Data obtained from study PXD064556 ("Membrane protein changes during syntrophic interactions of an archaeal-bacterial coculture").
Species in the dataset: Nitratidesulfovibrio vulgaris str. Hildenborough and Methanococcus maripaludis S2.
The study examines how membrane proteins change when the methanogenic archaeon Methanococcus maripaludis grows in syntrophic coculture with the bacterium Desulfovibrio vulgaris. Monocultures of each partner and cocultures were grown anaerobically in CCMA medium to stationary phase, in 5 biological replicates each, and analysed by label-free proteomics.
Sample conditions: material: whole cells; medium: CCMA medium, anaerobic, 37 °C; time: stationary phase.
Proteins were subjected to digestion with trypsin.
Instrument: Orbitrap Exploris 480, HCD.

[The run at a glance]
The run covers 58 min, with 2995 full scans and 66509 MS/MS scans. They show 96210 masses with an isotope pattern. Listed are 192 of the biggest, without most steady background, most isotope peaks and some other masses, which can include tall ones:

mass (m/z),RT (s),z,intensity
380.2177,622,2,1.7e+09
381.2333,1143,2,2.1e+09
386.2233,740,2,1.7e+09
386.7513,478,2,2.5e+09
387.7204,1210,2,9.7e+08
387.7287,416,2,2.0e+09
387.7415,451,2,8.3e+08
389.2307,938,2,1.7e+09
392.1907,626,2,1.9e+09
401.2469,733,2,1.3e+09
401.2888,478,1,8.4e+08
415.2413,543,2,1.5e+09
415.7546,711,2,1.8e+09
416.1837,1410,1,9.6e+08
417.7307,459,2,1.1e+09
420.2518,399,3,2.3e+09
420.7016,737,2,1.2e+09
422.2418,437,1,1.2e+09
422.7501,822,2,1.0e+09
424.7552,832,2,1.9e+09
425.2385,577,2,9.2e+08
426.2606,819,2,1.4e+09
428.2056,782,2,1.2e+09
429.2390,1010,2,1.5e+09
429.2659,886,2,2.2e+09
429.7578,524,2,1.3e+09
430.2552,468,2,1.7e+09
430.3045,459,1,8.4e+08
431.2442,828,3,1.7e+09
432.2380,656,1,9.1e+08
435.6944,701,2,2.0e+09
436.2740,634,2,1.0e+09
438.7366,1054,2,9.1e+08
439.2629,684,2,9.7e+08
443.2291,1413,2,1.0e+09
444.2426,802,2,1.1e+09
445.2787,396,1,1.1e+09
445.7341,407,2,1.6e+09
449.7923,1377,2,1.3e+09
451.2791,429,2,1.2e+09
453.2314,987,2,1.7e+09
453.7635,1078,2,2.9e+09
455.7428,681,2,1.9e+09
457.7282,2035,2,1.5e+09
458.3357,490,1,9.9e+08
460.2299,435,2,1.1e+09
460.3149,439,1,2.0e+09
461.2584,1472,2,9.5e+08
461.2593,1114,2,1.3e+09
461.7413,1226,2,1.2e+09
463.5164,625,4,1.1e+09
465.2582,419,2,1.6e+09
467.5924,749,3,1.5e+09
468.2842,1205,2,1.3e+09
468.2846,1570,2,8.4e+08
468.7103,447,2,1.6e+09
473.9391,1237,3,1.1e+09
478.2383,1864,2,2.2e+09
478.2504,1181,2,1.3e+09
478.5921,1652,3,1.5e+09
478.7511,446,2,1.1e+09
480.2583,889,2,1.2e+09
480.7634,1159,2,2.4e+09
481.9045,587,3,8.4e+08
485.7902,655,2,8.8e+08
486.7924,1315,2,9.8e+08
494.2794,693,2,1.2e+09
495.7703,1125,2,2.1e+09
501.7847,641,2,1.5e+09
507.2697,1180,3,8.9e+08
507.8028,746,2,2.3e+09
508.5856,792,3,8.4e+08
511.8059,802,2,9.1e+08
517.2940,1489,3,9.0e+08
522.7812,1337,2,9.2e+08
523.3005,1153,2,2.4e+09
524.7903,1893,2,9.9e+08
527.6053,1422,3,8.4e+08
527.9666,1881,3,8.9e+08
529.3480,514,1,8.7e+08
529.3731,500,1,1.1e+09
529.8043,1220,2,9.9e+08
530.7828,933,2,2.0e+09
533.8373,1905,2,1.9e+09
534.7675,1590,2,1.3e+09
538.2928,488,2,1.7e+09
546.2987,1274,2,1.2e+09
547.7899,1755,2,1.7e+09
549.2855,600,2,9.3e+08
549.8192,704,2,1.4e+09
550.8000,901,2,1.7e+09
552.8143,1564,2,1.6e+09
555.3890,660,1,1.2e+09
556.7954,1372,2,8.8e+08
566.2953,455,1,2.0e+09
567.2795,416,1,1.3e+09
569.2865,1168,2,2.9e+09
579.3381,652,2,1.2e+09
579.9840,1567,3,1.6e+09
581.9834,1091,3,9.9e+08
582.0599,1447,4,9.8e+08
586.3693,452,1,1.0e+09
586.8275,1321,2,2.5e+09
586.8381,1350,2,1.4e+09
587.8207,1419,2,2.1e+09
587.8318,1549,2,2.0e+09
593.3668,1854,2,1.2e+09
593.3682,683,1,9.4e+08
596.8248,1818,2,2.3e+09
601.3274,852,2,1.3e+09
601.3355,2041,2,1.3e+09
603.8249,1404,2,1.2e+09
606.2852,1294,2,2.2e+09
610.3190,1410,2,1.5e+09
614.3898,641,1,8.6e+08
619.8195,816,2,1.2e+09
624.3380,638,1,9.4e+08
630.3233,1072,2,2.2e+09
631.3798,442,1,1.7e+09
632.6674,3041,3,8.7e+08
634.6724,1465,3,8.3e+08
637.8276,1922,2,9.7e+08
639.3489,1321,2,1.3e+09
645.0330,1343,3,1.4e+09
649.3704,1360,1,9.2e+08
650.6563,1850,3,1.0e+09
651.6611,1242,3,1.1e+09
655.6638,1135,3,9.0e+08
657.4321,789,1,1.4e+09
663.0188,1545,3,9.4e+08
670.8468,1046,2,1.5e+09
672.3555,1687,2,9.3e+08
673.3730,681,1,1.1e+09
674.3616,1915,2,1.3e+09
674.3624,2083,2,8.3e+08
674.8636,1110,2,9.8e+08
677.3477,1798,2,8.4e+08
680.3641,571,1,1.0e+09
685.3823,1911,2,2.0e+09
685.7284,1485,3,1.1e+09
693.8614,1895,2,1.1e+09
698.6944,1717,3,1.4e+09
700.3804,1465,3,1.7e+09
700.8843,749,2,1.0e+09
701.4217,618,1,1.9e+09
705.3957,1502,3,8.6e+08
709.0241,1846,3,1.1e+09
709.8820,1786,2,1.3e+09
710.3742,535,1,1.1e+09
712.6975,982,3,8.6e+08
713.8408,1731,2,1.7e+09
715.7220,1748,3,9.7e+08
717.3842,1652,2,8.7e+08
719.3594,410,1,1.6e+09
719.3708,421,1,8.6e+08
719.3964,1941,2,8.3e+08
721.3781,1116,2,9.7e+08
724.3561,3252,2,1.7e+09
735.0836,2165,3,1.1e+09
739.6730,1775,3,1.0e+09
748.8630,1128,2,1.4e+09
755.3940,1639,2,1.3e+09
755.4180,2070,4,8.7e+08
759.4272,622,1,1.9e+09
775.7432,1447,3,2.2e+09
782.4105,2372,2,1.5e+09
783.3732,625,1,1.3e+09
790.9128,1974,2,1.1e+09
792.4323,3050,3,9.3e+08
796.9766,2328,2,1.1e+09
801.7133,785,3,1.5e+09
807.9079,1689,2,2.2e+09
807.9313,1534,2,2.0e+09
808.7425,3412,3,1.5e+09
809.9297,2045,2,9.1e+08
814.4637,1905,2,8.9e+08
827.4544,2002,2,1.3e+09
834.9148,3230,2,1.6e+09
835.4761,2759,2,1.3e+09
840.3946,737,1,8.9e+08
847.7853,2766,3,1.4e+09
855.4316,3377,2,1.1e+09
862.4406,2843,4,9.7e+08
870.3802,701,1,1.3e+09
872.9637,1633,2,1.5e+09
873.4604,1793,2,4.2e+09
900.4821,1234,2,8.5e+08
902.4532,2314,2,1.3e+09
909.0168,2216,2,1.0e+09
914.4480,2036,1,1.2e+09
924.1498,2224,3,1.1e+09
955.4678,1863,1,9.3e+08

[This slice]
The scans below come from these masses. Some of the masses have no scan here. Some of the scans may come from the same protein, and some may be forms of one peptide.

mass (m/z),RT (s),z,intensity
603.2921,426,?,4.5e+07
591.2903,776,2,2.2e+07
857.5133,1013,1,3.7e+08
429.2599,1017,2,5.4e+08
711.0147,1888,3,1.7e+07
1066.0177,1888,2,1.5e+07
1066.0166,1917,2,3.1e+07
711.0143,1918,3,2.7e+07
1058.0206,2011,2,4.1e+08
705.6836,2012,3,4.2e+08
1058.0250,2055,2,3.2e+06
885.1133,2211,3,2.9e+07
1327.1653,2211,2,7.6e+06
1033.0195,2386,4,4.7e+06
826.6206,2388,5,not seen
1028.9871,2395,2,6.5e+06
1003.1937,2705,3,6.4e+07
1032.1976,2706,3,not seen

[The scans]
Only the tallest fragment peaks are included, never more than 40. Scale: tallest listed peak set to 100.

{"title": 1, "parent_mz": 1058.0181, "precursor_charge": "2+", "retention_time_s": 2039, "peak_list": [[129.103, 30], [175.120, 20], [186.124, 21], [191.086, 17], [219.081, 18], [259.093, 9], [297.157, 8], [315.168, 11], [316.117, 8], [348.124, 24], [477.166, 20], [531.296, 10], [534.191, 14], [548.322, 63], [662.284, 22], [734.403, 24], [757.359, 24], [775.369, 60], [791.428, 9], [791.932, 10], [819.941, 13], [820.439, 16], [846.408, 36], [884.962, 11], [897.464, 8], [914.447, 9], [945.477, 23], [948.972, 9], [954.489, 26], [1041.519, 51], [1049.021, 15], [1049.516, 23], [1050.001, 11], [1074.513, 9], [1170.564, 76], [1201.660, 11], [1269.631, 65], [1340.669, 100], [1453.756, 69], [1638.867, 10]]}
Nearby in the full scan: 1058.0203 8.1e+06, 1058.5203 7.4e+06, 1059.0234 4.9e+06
Best hit: SMEEGKLAVESGYWPLYR [high]
Protein: Pyruvate:ferredoxin oxidoreductase (poR, Q726T1, Nitratidesulfovibrio vulgaris)
Interpreted peaks:
- 175.120: y1
- 548.322: y4
- 734.403: y5
- 897.464: y6
- 954.489: y7
- 1041.519: y8
- 1170.564: y9
- 1269.631: y10
- 1340.669: y11
- 1453.756: y12
- 791.428: y13++
- 1638.867: y14
- 819.941: y14++
- 219.081: b2
- 348.124: b3
- 477.166: b4
- 534.191: b5
- 662.284: b6
- 775.369: b7
- 846.408: b8
- 945.477: b9
- 1074.513: b10
- 531.296: y4-NH3
- 757.359: b7-H2O
- 191.086: a2
- 1049.021: p-H2O++
- 1049.516: p-NH3++
- 186.124: internal GK
- 259.093: internal EE
- 297.157: internal EGK-H2O
- 315.168: internal EGK
- 316.117: internal EEG
- 791.932: y13++ M+1
- 820.439: y14++ M+1

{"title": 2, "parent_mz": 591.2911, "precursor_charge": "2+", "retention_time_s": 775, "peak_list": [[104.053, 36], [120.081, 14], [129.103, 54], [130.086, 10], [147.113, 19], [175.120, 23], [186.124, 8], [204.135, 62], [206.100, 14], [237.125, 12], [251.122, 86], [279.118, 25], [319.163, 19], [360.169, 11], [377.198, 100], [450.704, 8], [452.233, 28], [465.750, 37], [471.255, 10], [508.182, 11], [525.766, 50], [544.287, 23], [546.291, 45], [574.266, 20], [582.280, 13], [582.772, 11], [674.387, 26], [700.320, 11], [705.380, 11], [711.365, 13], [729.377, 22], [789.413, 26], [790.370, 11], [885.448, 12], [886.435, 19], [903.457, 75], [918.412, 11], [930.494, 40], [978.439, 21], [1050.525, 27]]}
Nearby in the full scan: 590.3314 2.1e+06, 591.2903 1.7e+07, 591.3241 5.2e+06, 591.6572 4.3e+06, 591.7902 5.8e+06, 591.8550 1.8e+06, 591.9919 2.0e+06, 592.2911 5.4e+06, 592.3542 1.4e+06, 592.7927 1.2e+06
Best hit: KGMGKSMEEGK [low]
Protein: Pyruvate:ferredoxin oxidoreductase (poR, Q726T1, Nitratidesulfovibrio vulgaris), if the peptide is right
Interpreted peaks:
- 147.113: y1
- 204.135: y2
- 186.124: b2
- 978.439: b9
- 129.103: y1-H2O
- 130.086: y1-NH3
- 790.370: y7-H2O
- 582.280: p-H2O++
- 582.772: p-NH3++
- 104.053: imm M

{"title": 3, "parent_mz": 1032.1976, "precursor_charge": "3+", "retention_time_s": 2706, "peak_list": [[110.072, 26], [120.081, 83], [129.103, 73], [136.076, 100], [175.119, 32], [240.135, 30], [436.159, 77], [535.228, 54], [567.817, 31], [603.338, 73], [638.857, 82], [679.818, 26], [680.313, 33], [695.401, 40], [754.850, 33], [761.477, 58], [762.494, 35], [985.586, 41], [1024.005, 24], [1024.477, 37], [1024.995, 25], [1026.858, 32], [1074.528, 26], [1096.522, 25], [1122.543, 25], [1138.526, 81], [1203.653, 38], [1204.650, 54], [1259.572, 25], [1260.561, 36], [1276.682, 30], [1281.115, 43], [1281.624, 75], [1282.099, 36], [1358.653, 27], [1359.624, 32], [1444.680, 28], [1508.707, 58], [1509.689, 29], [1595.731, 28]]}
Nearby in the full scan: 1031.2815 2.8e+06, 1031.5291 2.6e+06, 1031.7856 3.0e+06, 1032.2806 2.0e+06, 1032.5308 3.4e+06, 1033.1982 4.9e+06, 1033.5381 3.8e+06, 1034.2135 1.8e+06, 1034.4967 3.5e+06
Best hit: DLGRMAMTYGYVYVASISMGANKQQVLK [low]
Protein: Pyruvate:ferredoxin oxidoreductase (poR, Q726T1, Nitratidesulfovibrio vulgaris), if the peptide is right
Interpreted peaks:
- 985.586: y9
- 1203.653: y11
- 1259.572: b11
- 679.818: b12++
- 129.103: y1-H2O
- 1359.624: b25-H2O++
- 136.076: imm Y
- 680.313: b12++ M+1
- 1204.650: y11 M+1

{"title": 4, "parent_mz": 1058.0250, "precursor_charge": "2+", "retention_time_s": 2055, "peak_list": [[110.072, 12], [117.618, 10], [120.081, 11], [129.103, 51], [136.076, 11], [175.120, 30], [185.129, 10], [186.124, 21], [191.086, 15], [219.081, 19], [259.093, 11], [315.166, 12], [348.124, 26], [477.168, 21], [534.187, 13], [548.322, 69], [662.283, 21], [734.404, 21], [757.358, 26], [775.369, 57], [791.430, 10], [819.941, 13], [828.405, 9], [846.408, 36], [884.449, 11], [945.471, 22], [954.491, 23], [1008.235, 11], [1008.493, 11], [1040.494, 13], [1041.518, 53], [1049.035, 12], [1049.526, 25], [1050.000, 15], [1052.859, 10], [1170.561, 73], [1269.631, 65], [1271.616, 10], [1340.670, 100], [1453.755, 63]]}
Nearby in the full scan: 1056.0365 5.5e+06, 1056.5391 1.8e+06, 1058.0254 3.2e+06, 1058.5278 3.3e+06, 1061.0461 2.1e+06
The same precursor as scan 1 and at about the same time. The peaks in common include scan 1's y7, y8, y9, y10, y11, y12, y13++ and y14++.
Best hit: SMEEGKLAVESGYWPLYR [high]
Protein: Pyruvate:ferredoxin oxidoreductase (poR, Q726T1, Nitratidesulfovibrio vulgaris)
Interpreted peaks:
- 175.120: y1
- 548.322: y4
- 734.404: y5
- 954.491: y7
- 1041.518: y8
- 1170.561: y9
- 1269.631: y10
- 1340.670: y11
- 1453.755: y12
- 791.430: y13++
- 819.941: y14++
- 219.081: b2
- 348.124: b3
- 477.168: b4
- 534.187: b5
- 662.283: b6
- 775.369: b7
- 846.408: b8
- 945.471: b9
- 757.358: b7-H2O
- 828.405: b8-H2O
- 191.086: a2
- 185.129: internal LA
- 186.124: internal GK
- 259.093: internal EE
- 315.166: internal EGK
- 136.076: imm Y

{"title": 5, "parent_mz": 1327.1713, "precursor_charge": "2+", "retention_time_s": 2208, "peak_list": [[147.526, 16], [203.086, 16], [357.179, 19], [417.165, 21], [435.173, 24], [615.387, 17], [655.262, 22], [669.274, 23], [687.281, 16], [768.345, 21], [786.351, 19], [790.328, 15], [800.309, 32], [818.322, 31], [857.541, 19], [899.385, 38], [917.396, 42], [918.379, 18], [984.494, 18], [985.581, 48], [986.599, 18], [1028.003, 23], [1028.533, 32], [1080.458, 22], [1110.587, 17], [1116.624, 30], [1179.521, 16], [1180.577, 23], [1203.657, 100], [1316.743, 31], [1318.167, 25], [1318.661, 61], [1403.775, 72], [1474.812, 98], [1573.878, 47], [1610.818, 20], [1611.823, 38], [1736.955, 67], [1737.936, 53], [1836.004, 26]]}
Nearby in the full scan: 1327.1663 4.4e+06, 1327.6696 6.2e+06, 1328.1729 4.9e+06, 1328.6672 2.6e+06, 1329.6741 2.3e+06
Best hit: MAMTYGYVYVASISMGANKQQVLK [high]
Protein: Pyruvate:ferredoxin oxidoreductase (poR, Q726T1, Nitratidesulfovibrio vulgaris)
Interpreted peaks:
- 615.387: y5
- 985.581: y9
- 1116.624: y10
- 1203.657: y11
- 1316.743: y12
- 1403.775: y13
- 1474.812: y14
- 1573.878: y15
- 1736.955: y16
- 1836.004: y17
- 203.086: b2
- 435.173: b4
- 655.262: b6
- 818.322: b7
- 917.396: b8
- 1080.458: b9
- 1179.521: b10
- 417.165: b4-H2O
- 800.309: b7-H2O
- 899.385: b8-H2O
- 790.328: a7
- 1318.167: p-H2O++
- 1318.661: p-NH3++

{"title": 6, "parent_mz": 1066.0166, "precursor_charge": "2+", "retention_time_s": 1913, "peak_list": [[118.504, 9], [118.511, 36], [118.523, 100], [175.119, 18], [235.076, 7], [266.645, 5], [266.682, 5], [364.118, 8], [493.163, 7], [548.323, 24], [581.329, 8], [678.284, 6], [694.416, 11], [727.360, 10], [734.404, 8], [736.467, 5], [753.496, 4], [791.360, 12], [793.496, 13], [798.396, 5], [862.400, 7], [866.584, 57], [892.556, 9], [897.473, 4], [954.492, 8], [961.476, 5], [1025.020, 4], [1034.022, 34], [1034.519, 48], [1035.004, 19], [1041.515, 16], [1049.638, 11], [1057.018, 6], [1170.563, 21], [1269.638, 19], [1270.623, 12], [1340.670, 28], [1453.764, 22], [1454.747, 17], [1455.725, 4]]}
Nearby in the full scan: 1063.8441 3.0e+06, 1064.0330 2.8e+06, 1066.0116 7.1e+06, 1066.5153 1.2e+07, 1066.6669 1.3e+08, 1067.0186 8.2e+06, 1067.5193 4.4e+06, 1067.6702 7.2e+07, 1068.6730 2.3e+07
Compared with scan 4, the neutral mass is about 15.98 Da heavier. The peaks in common include that scan's y4, y5, y7, y8, y9, y10, y11 and y12. Moved by the same mass: scan 4's b4 to 493.163, b7 to 791.360, b8 to 862.400, b9 to 961.476.
Best hit: SM[+15.9949]EEGKLAVESGYWPLYR [high]
Protein: Pyruvate:ferredoxin oxidoreductase (poR, Q726T1, Nitratidesulfovibrio vulgaris)
Interpreted peaks:
- 175.119: y1
- 548.323: y4
- 734.404: y5
- 897.473: y6
- 954.492: y7
- 1041.515: y8
- 1170.563: y9
- 1269.638: y10
- 1340.670: y11
- 1453.764: y12
- 235.076: b2
- 364.118: b3
- 493.163: b4
- 678.284: b6
- 791.360: b7
- 862.400: b8
- 961.476: b9
- 1034.022: p-CH4SO++
- 1057.018: p-H2O++
- 1034.519: p-CH4SO++ M+1

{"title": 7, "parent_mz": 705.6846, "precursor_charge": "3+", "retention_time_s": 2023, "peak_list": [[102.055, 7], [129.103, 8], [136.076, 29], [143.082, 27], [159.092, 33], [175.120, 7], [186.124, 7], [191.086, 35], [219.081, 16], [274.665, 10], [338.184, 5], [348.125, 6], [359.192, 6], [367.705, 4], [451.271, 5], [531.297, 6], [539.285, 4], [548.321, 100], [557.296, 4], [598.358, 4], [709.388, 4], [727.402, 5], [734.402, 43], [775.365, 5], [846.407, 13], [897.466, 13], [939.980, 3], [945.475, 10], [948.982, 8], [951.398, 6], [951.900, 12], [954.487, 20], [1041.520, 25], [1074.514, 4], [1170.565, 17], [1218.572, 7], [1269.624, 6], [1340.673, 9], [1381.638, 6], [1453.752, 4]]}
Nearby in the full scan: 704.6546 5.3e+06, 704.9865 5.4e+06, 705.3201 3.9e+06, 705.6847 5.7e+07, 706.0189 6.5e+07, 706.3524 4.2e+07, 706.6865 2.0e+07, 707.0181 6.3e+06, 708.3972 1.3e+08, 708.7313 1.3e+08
Same neutral mass as scan 4, at another charge. Shared peaks include that scan's y4, y5, y7, y8, y9, y10, y11 and y12.
Best hit: SMEEGKLAVESGYWPLYR [high]
Protein: Pyruvate:ferredoxin oxidoreductase (poR, Q726T1, Nitratidesulfovibrio vulgaris)
Interpreted peaks:
- 175.120: y1
- 338.184: y2
- 451.271: y3
- 548.321: y4
- 274.665: y4++
- 734.402: y5
- 367.705: y5++
- 897.466: y6
- 954.487: y7
- 1041.520: y8
- 1170.565: y9
- 1269.624: y10
- 1340.673: y11
- 1453.752: y12
- 948.982: y16++
- 219.081: b2
- 348.125: b3
- 775.365: b7
- 846.407: b8
- 945.475: b9
- 1074.514: b10
- 1218.572: b12
- 1381.638: b13
- 531.297: y4-NH3
- 359.192: y5-NH3++
- 939.980: y16-H2O++
- 191.086: a2
- 186.124: internal GK
- 102.055: imm E
- 136.076: imm Y
- 159.092: imm W

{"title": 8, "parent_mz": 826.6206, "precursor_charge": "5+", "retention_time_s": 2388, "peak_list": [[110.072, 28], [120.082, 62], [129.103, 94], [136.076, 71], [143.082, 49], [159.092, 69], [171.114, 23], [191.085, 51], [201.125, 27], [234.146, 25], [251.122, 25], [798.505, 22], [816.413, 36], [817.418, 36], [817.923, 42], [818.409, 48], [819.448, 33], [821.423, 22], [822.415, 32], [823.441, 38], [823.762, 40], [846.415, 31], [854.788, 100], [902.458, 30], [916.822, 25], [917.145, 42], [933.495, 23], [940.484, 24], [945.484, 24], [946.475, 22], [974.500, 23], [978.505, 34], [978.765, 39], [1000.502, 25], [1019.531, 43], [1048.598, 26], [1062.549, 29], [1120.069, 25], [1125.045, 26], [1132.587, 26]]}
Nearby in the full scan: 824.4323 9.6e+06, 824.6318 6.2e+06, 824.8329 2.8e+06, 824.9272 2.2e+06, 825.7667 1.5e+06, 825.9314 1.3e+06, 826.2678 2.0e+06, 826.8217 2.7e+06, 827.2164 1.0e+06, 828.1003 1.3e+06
Best hit: SMEEGKLAVESGYWPLYRFNPELADQGKNPFVLESK [low]
Protein: Pyruvate:ferredoxin oxidoreductase (poR, Q726T1, Nitratidesulfovibrio vulgaris), if the peptide is right
Interpreted peaks:
- 234.146: y2
- 819.448: y7
- 933.495: y8
- 854.788: y22+++
- 916.822: y23+++
- 846.415: b8
- 945.484: b9
- 129.103: y1-H2O
- 191.085: a2
- 818.409: a8
- 120.082: imm F
- 136.076: imm Y
- 159.092: imm W

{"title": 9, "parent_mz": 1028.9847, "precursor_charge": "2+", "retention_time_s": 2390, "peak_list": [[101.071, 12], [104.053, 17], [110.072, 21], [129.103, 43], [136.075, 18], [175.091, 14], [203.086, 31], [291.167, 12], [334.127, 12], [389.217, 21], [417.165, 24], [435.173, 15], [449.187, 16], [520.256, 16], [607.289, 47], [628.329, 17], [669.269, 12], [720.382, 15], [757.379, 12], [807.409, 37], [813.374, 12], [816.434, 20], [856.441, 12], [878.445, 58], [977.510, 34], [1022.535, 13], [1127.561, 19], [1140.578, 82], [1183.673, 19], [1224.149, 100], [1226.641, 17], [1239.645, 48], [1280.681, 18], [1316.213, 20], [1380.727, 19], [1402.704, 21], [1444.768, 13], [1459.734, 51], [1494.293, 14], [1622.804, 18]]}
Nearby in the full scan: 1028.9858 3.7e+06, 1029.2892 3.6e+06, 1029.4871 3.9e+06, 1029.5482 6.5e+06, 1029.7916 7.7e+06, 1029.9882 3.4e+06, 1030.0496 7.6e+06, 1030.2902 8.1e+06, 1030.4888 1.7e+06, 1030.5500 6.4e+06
Against scan 5, this peptide measures about 596.37 Da lighter. Shared peaks include that scan's b2 and b4. Moved by the same mass: that scan's y9 to 389.217 (y4 here), y10 to 520.256 (y5 here), y11 to 607.289 (y6 here), y12 to 720.382 (y7 here), y13 to 807.409 (y8 here).
Best hit: MAMTYGYVYVASISMGANK [high]
Protein: Pyruvate:ferredoxin oxidoreductase (poR, Q726T1, Nitratidesulfovibrio vulgaris)
Interpreted peaks:
- 389.217: y4
- 520.256: y5
- 607.289: y6
- 720.382: y7
- 807.409: y8
- 878.445: y9
- 977.510: y10
- 1140.578: y11
- 1239.645: y12
- 1402.704: y13
- 1459.734: y14
- 1622.804: y15
- 203.086: b2
- 334.127: b3
- 435.173: b4
- 129.103: y1-H2O
- 417.165: b4-H2O
- 175.091: a2
- 104.053: imm M
- 136.075: imm Y

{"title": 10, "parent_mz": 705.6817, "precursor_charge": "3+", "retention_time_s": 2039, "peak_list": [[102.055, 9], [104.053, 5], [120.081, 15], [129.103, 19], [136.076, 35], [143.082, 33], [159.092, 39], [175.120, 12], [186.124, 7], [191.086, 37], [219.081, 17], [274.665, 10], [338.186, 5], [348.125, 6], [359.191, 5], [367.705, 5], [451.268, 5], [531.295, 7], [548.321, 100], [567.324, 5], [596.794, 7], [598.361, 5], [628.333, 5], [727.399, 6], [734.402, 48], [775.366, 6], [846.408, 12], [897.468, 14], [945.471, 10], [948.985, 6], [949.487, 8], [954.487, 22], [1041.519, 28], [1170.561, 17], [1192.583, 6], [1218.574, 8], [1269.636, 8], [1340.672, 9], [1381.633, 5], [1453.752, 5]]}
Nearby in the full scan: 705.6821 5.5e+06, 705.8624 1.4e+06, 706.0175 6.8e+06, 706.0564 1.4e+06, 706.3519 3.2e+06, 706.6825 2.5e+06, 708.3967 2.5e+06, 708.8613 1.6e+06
The same neutral mass as scan 1, in a different charge state and at about the same time. The peaks in common include that scan's y5, y6, y7, y8, y9, y10, y11 and y12.
Best hit: SMEEGKLAVESGYWPLYR [high]
Protein: Pyruvate:ferredoxin oxidoreductase (poR, Q726T1, Nitratidesulfovibrio vulgaris)
Interpreted peaks:
- 175.120: y1
- 338.186: y2
- 451.268: y3
- 548.321: y4
- 274.665: y4++
- 734.402: y5
- 367.705: y5++
- 897.468: y6
- 954.487: y7
- 1041.519: y8
- 1170.561: y9
- 1269.636: y10
- 1340.672: y11
- 1453.752: y12
- 948.985: y16++
- 219.081: b2
- 348.125: b3
- 775.366: b7
- 846.408: b8
- 945.471: b9
- 1218.574: b12
- 1381.633: b13
- 531.295: y4-NH3
- 359.191: y5-NH3++
- 191.086: a2
- 186.124: internal GK
- 102.055: imm E
- 104.053: imm M
- 136.076: imm Y
- 159.092: imm W
- 949.487: y16++ M+1

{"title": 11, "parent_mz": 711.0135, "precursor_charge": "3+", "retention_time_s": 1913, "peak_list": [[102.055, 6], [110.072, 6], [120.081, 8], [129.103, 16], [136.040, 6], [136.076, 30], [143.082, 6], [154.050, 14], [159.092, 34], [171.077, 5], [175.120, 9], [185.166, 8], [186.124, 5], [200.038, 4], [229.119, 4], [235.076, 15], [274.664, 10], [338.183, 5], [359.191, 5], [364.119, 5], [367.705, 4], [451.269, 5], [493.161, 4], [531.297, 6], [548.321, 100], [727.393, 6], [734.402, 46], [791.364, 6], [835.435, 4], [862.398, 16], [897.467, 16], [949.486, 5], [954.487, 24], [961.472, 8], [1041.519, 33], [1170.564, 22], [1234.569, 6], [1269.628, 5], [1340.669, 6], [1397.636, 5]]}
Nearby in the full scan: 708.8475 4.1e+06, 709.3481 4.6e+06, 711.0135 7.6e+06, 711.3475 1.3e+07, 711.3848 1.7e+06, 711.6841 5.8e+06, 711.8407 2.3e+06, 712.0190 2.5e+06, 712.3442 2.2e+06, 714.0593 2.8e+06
The same neutral mass as scan 6, at another charge and at about the same time. The peaks in common include scan 6's y4, y5, y6, y7, y8, y9, y10 and y11.
Best hit: SM[+15.9949]EEGKLAVESGYWPLYR [high]
Protein: Pyruvate:ferredoxin oxidoreductase (poR, Q726T1, Nitratidesulfovibrio vulgaris)
Interpreted peaks:
- 175.120: y1
- 338.183: y2
- 451.269: y3
- 548.321: y4
- 274.664: y4++
- 734.402: y5
- 367.705: y5++
- 897.467: y6
- 954.487: y7
- 1041.519: y8
- 1170.564: y9
- 1269.628: y10
- 1340.669: y11
- 235.076: b2
- 364.119: b3
- 493.161: b4
- 791.364: b7
- 862.398: b8
- 961.472: b9
- 1234.569: b12
- 1397.636: b13
- 531.297: y4-NH3
- 359.191: y5-NH3++
- 171.077: b2-CH4SO
- 186.124: internal GK
- 229.119: internal VE
- 102.055: imm E
- 136.076: imm Y
- 159.092: imm W

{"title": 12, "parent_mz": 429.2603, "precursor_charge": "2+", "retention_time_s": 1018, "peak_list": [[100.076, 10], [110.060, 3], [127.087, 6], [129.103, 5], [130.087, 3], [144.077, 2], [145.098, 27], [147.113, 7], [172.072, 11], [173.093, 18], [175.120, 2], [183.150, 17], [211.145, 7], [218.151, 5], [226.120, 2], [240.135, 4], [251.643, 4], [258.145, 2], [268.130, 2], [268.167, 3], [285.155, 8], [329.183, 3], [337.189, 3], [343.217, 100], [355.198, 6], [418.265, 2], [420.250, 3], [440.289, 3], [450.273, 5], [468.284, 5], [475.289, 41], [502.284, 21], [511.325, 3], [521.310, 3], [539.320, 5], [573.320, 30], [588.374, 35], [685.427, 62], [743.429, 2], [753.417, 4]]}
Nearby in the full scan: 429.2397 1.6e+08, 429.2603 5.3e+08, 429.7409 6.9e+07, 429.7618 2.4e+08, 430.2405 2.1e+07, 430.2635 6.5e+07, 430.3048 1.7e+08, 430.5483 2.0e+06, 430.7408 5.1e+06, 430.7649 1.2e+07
Best hit: ATPLGSIAK [high]
Protein: Pyruvate:ferredoxin oxidoreductase (poR, Q726T1, Nitratidesulfovibrio vulgaris)
Interpreted peaks:
- 147.113: y1
- 218.151: y2
- 418.265: y4
- 475.289: y5
- 588.374: y6
- 685.427: y7
- 343.217: y7++
- 173.093: b2
- 129.103: y1-H2O
- 130.087: y1-NH3
- 145.098: a2
- 420.250: p-H2O++
- 183.150: internal PL-CO
- 211.145: internal PL
- 240.135: internal LGS-H2O
- 258.145: internal LGS
- 268.167: internal PLG
- 329.183: internal GSIA
- 355.198: internal PLGS
- 468.284: internal PLGSI
- 539.320: internal PLGSIA
Likely interfering peptide: NGIAPMVR (2+, m/z 429.24): b2 172.072, y1 175.120, b3 285.155, y4 502.284, y5 573.320, y7 743.429

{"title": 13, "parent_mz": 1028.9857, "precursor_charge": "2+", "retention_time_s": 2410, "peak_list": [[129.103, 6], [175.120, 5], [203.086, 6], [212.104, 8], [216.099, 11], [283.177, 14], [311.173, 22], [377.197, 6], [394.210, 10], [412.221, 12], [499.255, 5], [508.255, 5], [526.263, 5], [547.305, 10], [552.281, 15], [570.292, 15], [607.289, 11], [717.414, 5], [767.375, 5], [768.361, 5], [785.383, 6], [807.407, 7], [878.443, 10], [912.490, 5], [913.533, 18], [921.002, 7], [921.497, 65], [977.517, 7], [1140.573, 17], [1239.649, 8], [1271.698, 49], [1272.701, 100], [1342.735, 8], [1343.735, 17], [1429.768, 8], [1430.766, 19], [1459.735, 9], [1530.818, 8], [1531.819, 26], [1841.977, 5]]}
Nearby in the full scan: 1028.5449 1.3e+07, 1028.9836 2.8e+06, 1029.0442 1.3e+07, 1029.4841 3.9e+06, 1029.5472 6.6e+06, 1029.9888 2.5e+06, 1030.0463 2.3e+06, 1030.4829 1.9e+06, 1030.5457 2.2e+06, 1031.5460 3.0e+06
The same precursor as scan 9 and at about the same time. The peaks in common include scan 9's b2, y6, y8, y9, y10, y11, y12 and y14.
Best hit: MAMTYGYVYVASISMGANK [fairly high]
Protein: Pyruvate:ferredoxin oxidoreductase (poR, Q726T1, Nitratidesulfovibrio vulgaris)
Interpreted peaks:
- 607.289: y6
- 807.407: y8
- 878.443: y9
- 977.517: y10
- 1140.573: y11
- 1239.649: y12
- 1459.735: y14
- 203.086: b2
- 129.103: y1-H2O
Likely interfering peptide: SQPGGVTSAPFNPVAVAVAMR (2+, m/z 1028.54): y1 175.120, b2 216.099, y3 377.197, b6 526.263, y5 547.305, y7 717.414, b9 785.383, y9 913.533, y12 1271.698, y13 1342.735, y14 1429.768, y15 1530.818

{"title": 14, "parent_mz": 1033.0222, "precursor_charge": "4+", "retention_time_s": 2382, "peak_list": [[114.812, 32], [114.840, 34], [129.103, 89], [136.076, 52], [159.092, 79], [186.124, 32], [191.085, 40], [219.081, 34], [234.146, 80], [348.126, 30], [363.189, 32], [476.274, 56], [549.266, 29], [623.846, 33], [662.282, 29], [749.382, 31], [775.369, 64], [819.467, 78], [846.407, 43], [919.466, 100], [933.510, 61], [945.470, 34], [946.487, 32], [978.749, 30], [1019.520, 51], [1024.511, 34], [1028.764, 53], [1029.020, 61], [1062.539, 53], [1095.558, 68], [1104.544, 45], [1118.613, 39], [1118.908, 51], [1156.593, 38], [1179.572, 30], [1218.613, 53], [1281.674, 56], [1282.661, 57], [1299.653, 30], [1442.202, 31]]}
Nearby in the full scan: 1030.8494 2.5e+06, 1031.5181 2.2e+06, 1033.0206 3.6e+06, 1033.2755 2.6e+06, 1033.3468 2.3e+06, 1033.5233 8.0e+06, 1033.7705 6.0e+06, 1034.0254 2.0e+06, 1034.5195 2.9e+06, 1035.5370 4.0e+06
Relative to scan 4, the neutral mass is about 2014.02 Da heavier. Recurring here: scan 4's b2, b3, b6, b7, b8 and b9.
Best hit: SMEEGKLAVESGYWPLYRFNPELADQGKNPFVLESK [fairly high]
Protein: Pyruvate:ferredoxin oxidoreductase (poR, Q726T1, Nitratidesulfovibrio vulgaris)
Interpreted peaks:
- 234.146: y2
- 363.189: y3
- 476.274: y4
- 819.467: y7
- 933.510: y8
- 623.846: y11++
- 1281.674: y22++
- 1118.908: y29+++
- 1156.593: y30+++
- 219.081: b2
- 348.126: b3
- 662.282: b6
- 775.369: b7
- 846.407: b8
- 945.470: b9
- 1179.572: b20++
- 1442.202: b25++
- 1218.613: b32+++
- 129.103: y1-H2O
- 191.085: a2
- 1028.764: p-NH3++++
- 186.124: internal GK
- 136.076: imm Y
- 159.092: imm W
- 1029.020: p-NH3++++ M+1

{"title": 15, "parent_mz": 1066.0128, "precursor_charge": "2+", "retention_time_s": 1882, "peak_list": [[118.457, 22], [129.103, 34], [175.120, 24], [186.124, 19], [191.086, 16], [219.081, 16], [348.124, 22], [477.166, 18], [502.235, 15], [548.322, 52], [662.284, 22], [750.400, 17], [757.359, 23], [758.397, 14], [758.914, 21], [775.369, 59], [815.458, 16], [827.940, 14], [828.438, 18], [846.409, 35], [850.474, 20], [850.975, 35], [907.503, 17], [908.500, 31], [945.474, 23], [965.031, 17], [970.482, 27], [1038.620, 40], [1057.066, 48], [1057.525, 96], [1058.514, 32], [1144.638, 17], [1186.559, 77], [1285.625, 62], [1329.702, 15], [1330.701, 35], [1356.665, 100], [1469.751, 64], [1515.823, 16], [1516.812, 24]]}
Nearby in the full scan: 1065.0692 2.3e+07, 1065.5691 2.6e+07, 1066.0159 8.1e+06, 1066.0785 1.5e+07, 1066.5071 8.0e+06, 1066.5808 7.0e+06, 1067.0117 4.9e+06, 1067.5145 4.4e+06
Relative to scan 4, the neutral mass is about 15.98 Da heavier. Shared peaks include that scan's b3, b4, b6, b7, b8, b9, y1 and y4. Moved by the same mass: scan 4's y7 to 970.482, y9 to 1186.559, y10 to 1285.625, y11 to 1356.665, y12 to 1469.751.
Best hit: SMEEGKLAVESGYW[+15.9949]PLYR [fairly high]
Protein: Pyruvate:ferredoxin oxidoreductase (poR, Q726T1, Nitratidesulfovibrio vulgaris)
Interpreted peaks:
- 175.120: y1
- 548.322: y4
- 750.400: y5
- 970.482: y7
- 1057.525: y8
- 1186.559: y9
- 1285.625: y10
- 1356.665: y11
- 1469.751: y12
- 827.940: y14++
- 219.081: b2
- 348.124: b3
- 477.166: b4
- 662.284: b6
- 775.369: b7
- 846.409: b8
- 945.474: b9
- 757.359: b7-H2O
- 191.086: a2
- 186.124: internal GK
- 828.438: y14++ M+1

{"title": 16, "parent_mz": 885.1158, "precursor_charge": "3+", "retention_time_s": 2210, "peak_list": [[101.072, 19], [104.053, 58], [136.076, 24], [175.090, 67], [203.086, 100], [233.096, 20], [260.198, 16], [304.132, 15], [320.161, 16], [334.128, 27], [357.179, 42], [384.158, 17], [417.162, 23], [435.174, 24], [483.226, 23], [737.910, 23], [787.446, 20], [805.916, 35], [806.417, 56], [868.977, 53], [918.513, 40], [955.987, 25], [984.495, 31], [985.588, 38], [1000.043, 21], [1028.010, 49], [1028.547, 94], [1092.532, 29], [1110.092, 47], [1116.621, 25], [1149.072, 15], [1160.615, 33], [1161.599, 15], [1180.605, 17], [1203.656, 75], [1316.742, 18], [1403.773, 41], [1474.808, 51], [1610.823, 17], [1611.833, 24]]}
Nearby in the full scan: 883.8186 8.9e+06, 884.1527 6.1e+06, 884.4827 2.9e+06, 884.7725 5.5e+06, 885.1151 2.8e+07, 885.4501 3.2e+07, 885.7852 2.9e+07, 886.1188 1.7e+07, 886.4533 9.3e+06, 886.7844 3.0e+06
The same neutral mass as scan 5, in a different charge state and at about the same time. Shared peaks include that scan's b2, b4, y9, y10, y11, y12, y13 and y14.
Best hit: MAMTYGYVYVASISMGANKQQVLK [high]
Protein: Pyruvate:ferredoxin oxidoreductase (poR, Q726T1, Nitratidesulfovibrio vulgaris)
Interpreted peaks:
- 260.198: y2
- 985.588: y9
- 1116.621: y10
- 1203.656: y11
- 1316.742: y12
- 1403.773: y13
- 1474.808: y14
- 737.910: y14++
- 787.446: y15++
- 868.977: y16++
- 918.513: y17++
- 1000.043: y18++
- 1028.547: y19++
- 1110.092: y20++
- 1160.615: y21++
- 203.086: b2
- 334.128: b3
- 435.174: b4
- 417.162: b4-H2O
- 175.090: a2
- 233.096: internal MT
- 304.132: internal AMT
- 320.161: internal GYV
- 384.158: internal YGY
- 483.226: internal YGYV
- 101.072: imm Q
- 104.053: imm M
- 136.076: imm Y

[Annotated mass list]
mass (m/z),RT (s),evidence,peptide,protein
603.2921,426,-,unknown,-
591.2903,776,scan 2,KGMGKSMEEGK (uncertain),"poR, if the peptide is right"
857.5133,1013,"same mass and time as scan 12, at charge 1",ATPLGSIAK,poR
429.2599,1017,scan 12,ATPLGSIAK,poR
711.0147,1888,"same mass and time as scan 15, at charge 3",SMEEGKLAVESGYW[+15.9949]PLYR,poR
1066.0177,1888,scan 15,SMEEGKLAVESGYW[+15.9949]PLYR,poR
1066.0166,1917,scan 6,SM[+15.9949]EEGKLAVESGYWPLYR,poR
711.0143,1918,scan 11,SM[+15.9949]EEGKLAVESGYWPLYR,poR
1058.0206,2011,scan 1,SMEEGKLAVESGYWPLYR,poR
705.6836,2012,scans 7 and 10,SMEEGKLAVESGYWPLYR,poR
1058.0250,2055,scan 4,SMEEGKLAVESGYWPLYR,poR
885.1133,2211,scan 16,MAMTYGYVYVASISMGANKQQVLK,poR
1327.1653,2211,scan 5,MAMTYGYVYVASISMGANKQQVLK,poR
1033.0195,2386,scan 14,SMEEGKLAVESGYWPLYRFNPELADQGKNPFVLESK,poR
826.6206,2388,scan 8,SMEEGKLAVESGYWPLYRFNPELADQGKNPFVLESK (uncertain),"poR, if the peptide is right"
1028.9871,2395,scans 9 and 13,MAMTYGYVYVASISMGANK,poR
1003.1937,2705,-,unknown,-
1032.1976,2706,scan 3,DLGRMAMTYGYVYVASISMGANKQQVLK (uncertain),"poR, if the peptide is right"

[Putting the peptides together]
- Scans 1, 4, 5, 6, 7, 9, 10, 11, 12, 13, 14, 15 and 16: 5 peptides of Pyruvate:ferredoxin oxidoreductase (poR, Q726T1, Nitratidesulfovibrio vulgaris). These scans cover residues 1005-1013, 1029-1052 and 1084-1119 of its 1215 residues. Scans 2, 3 and 8 may belong here too.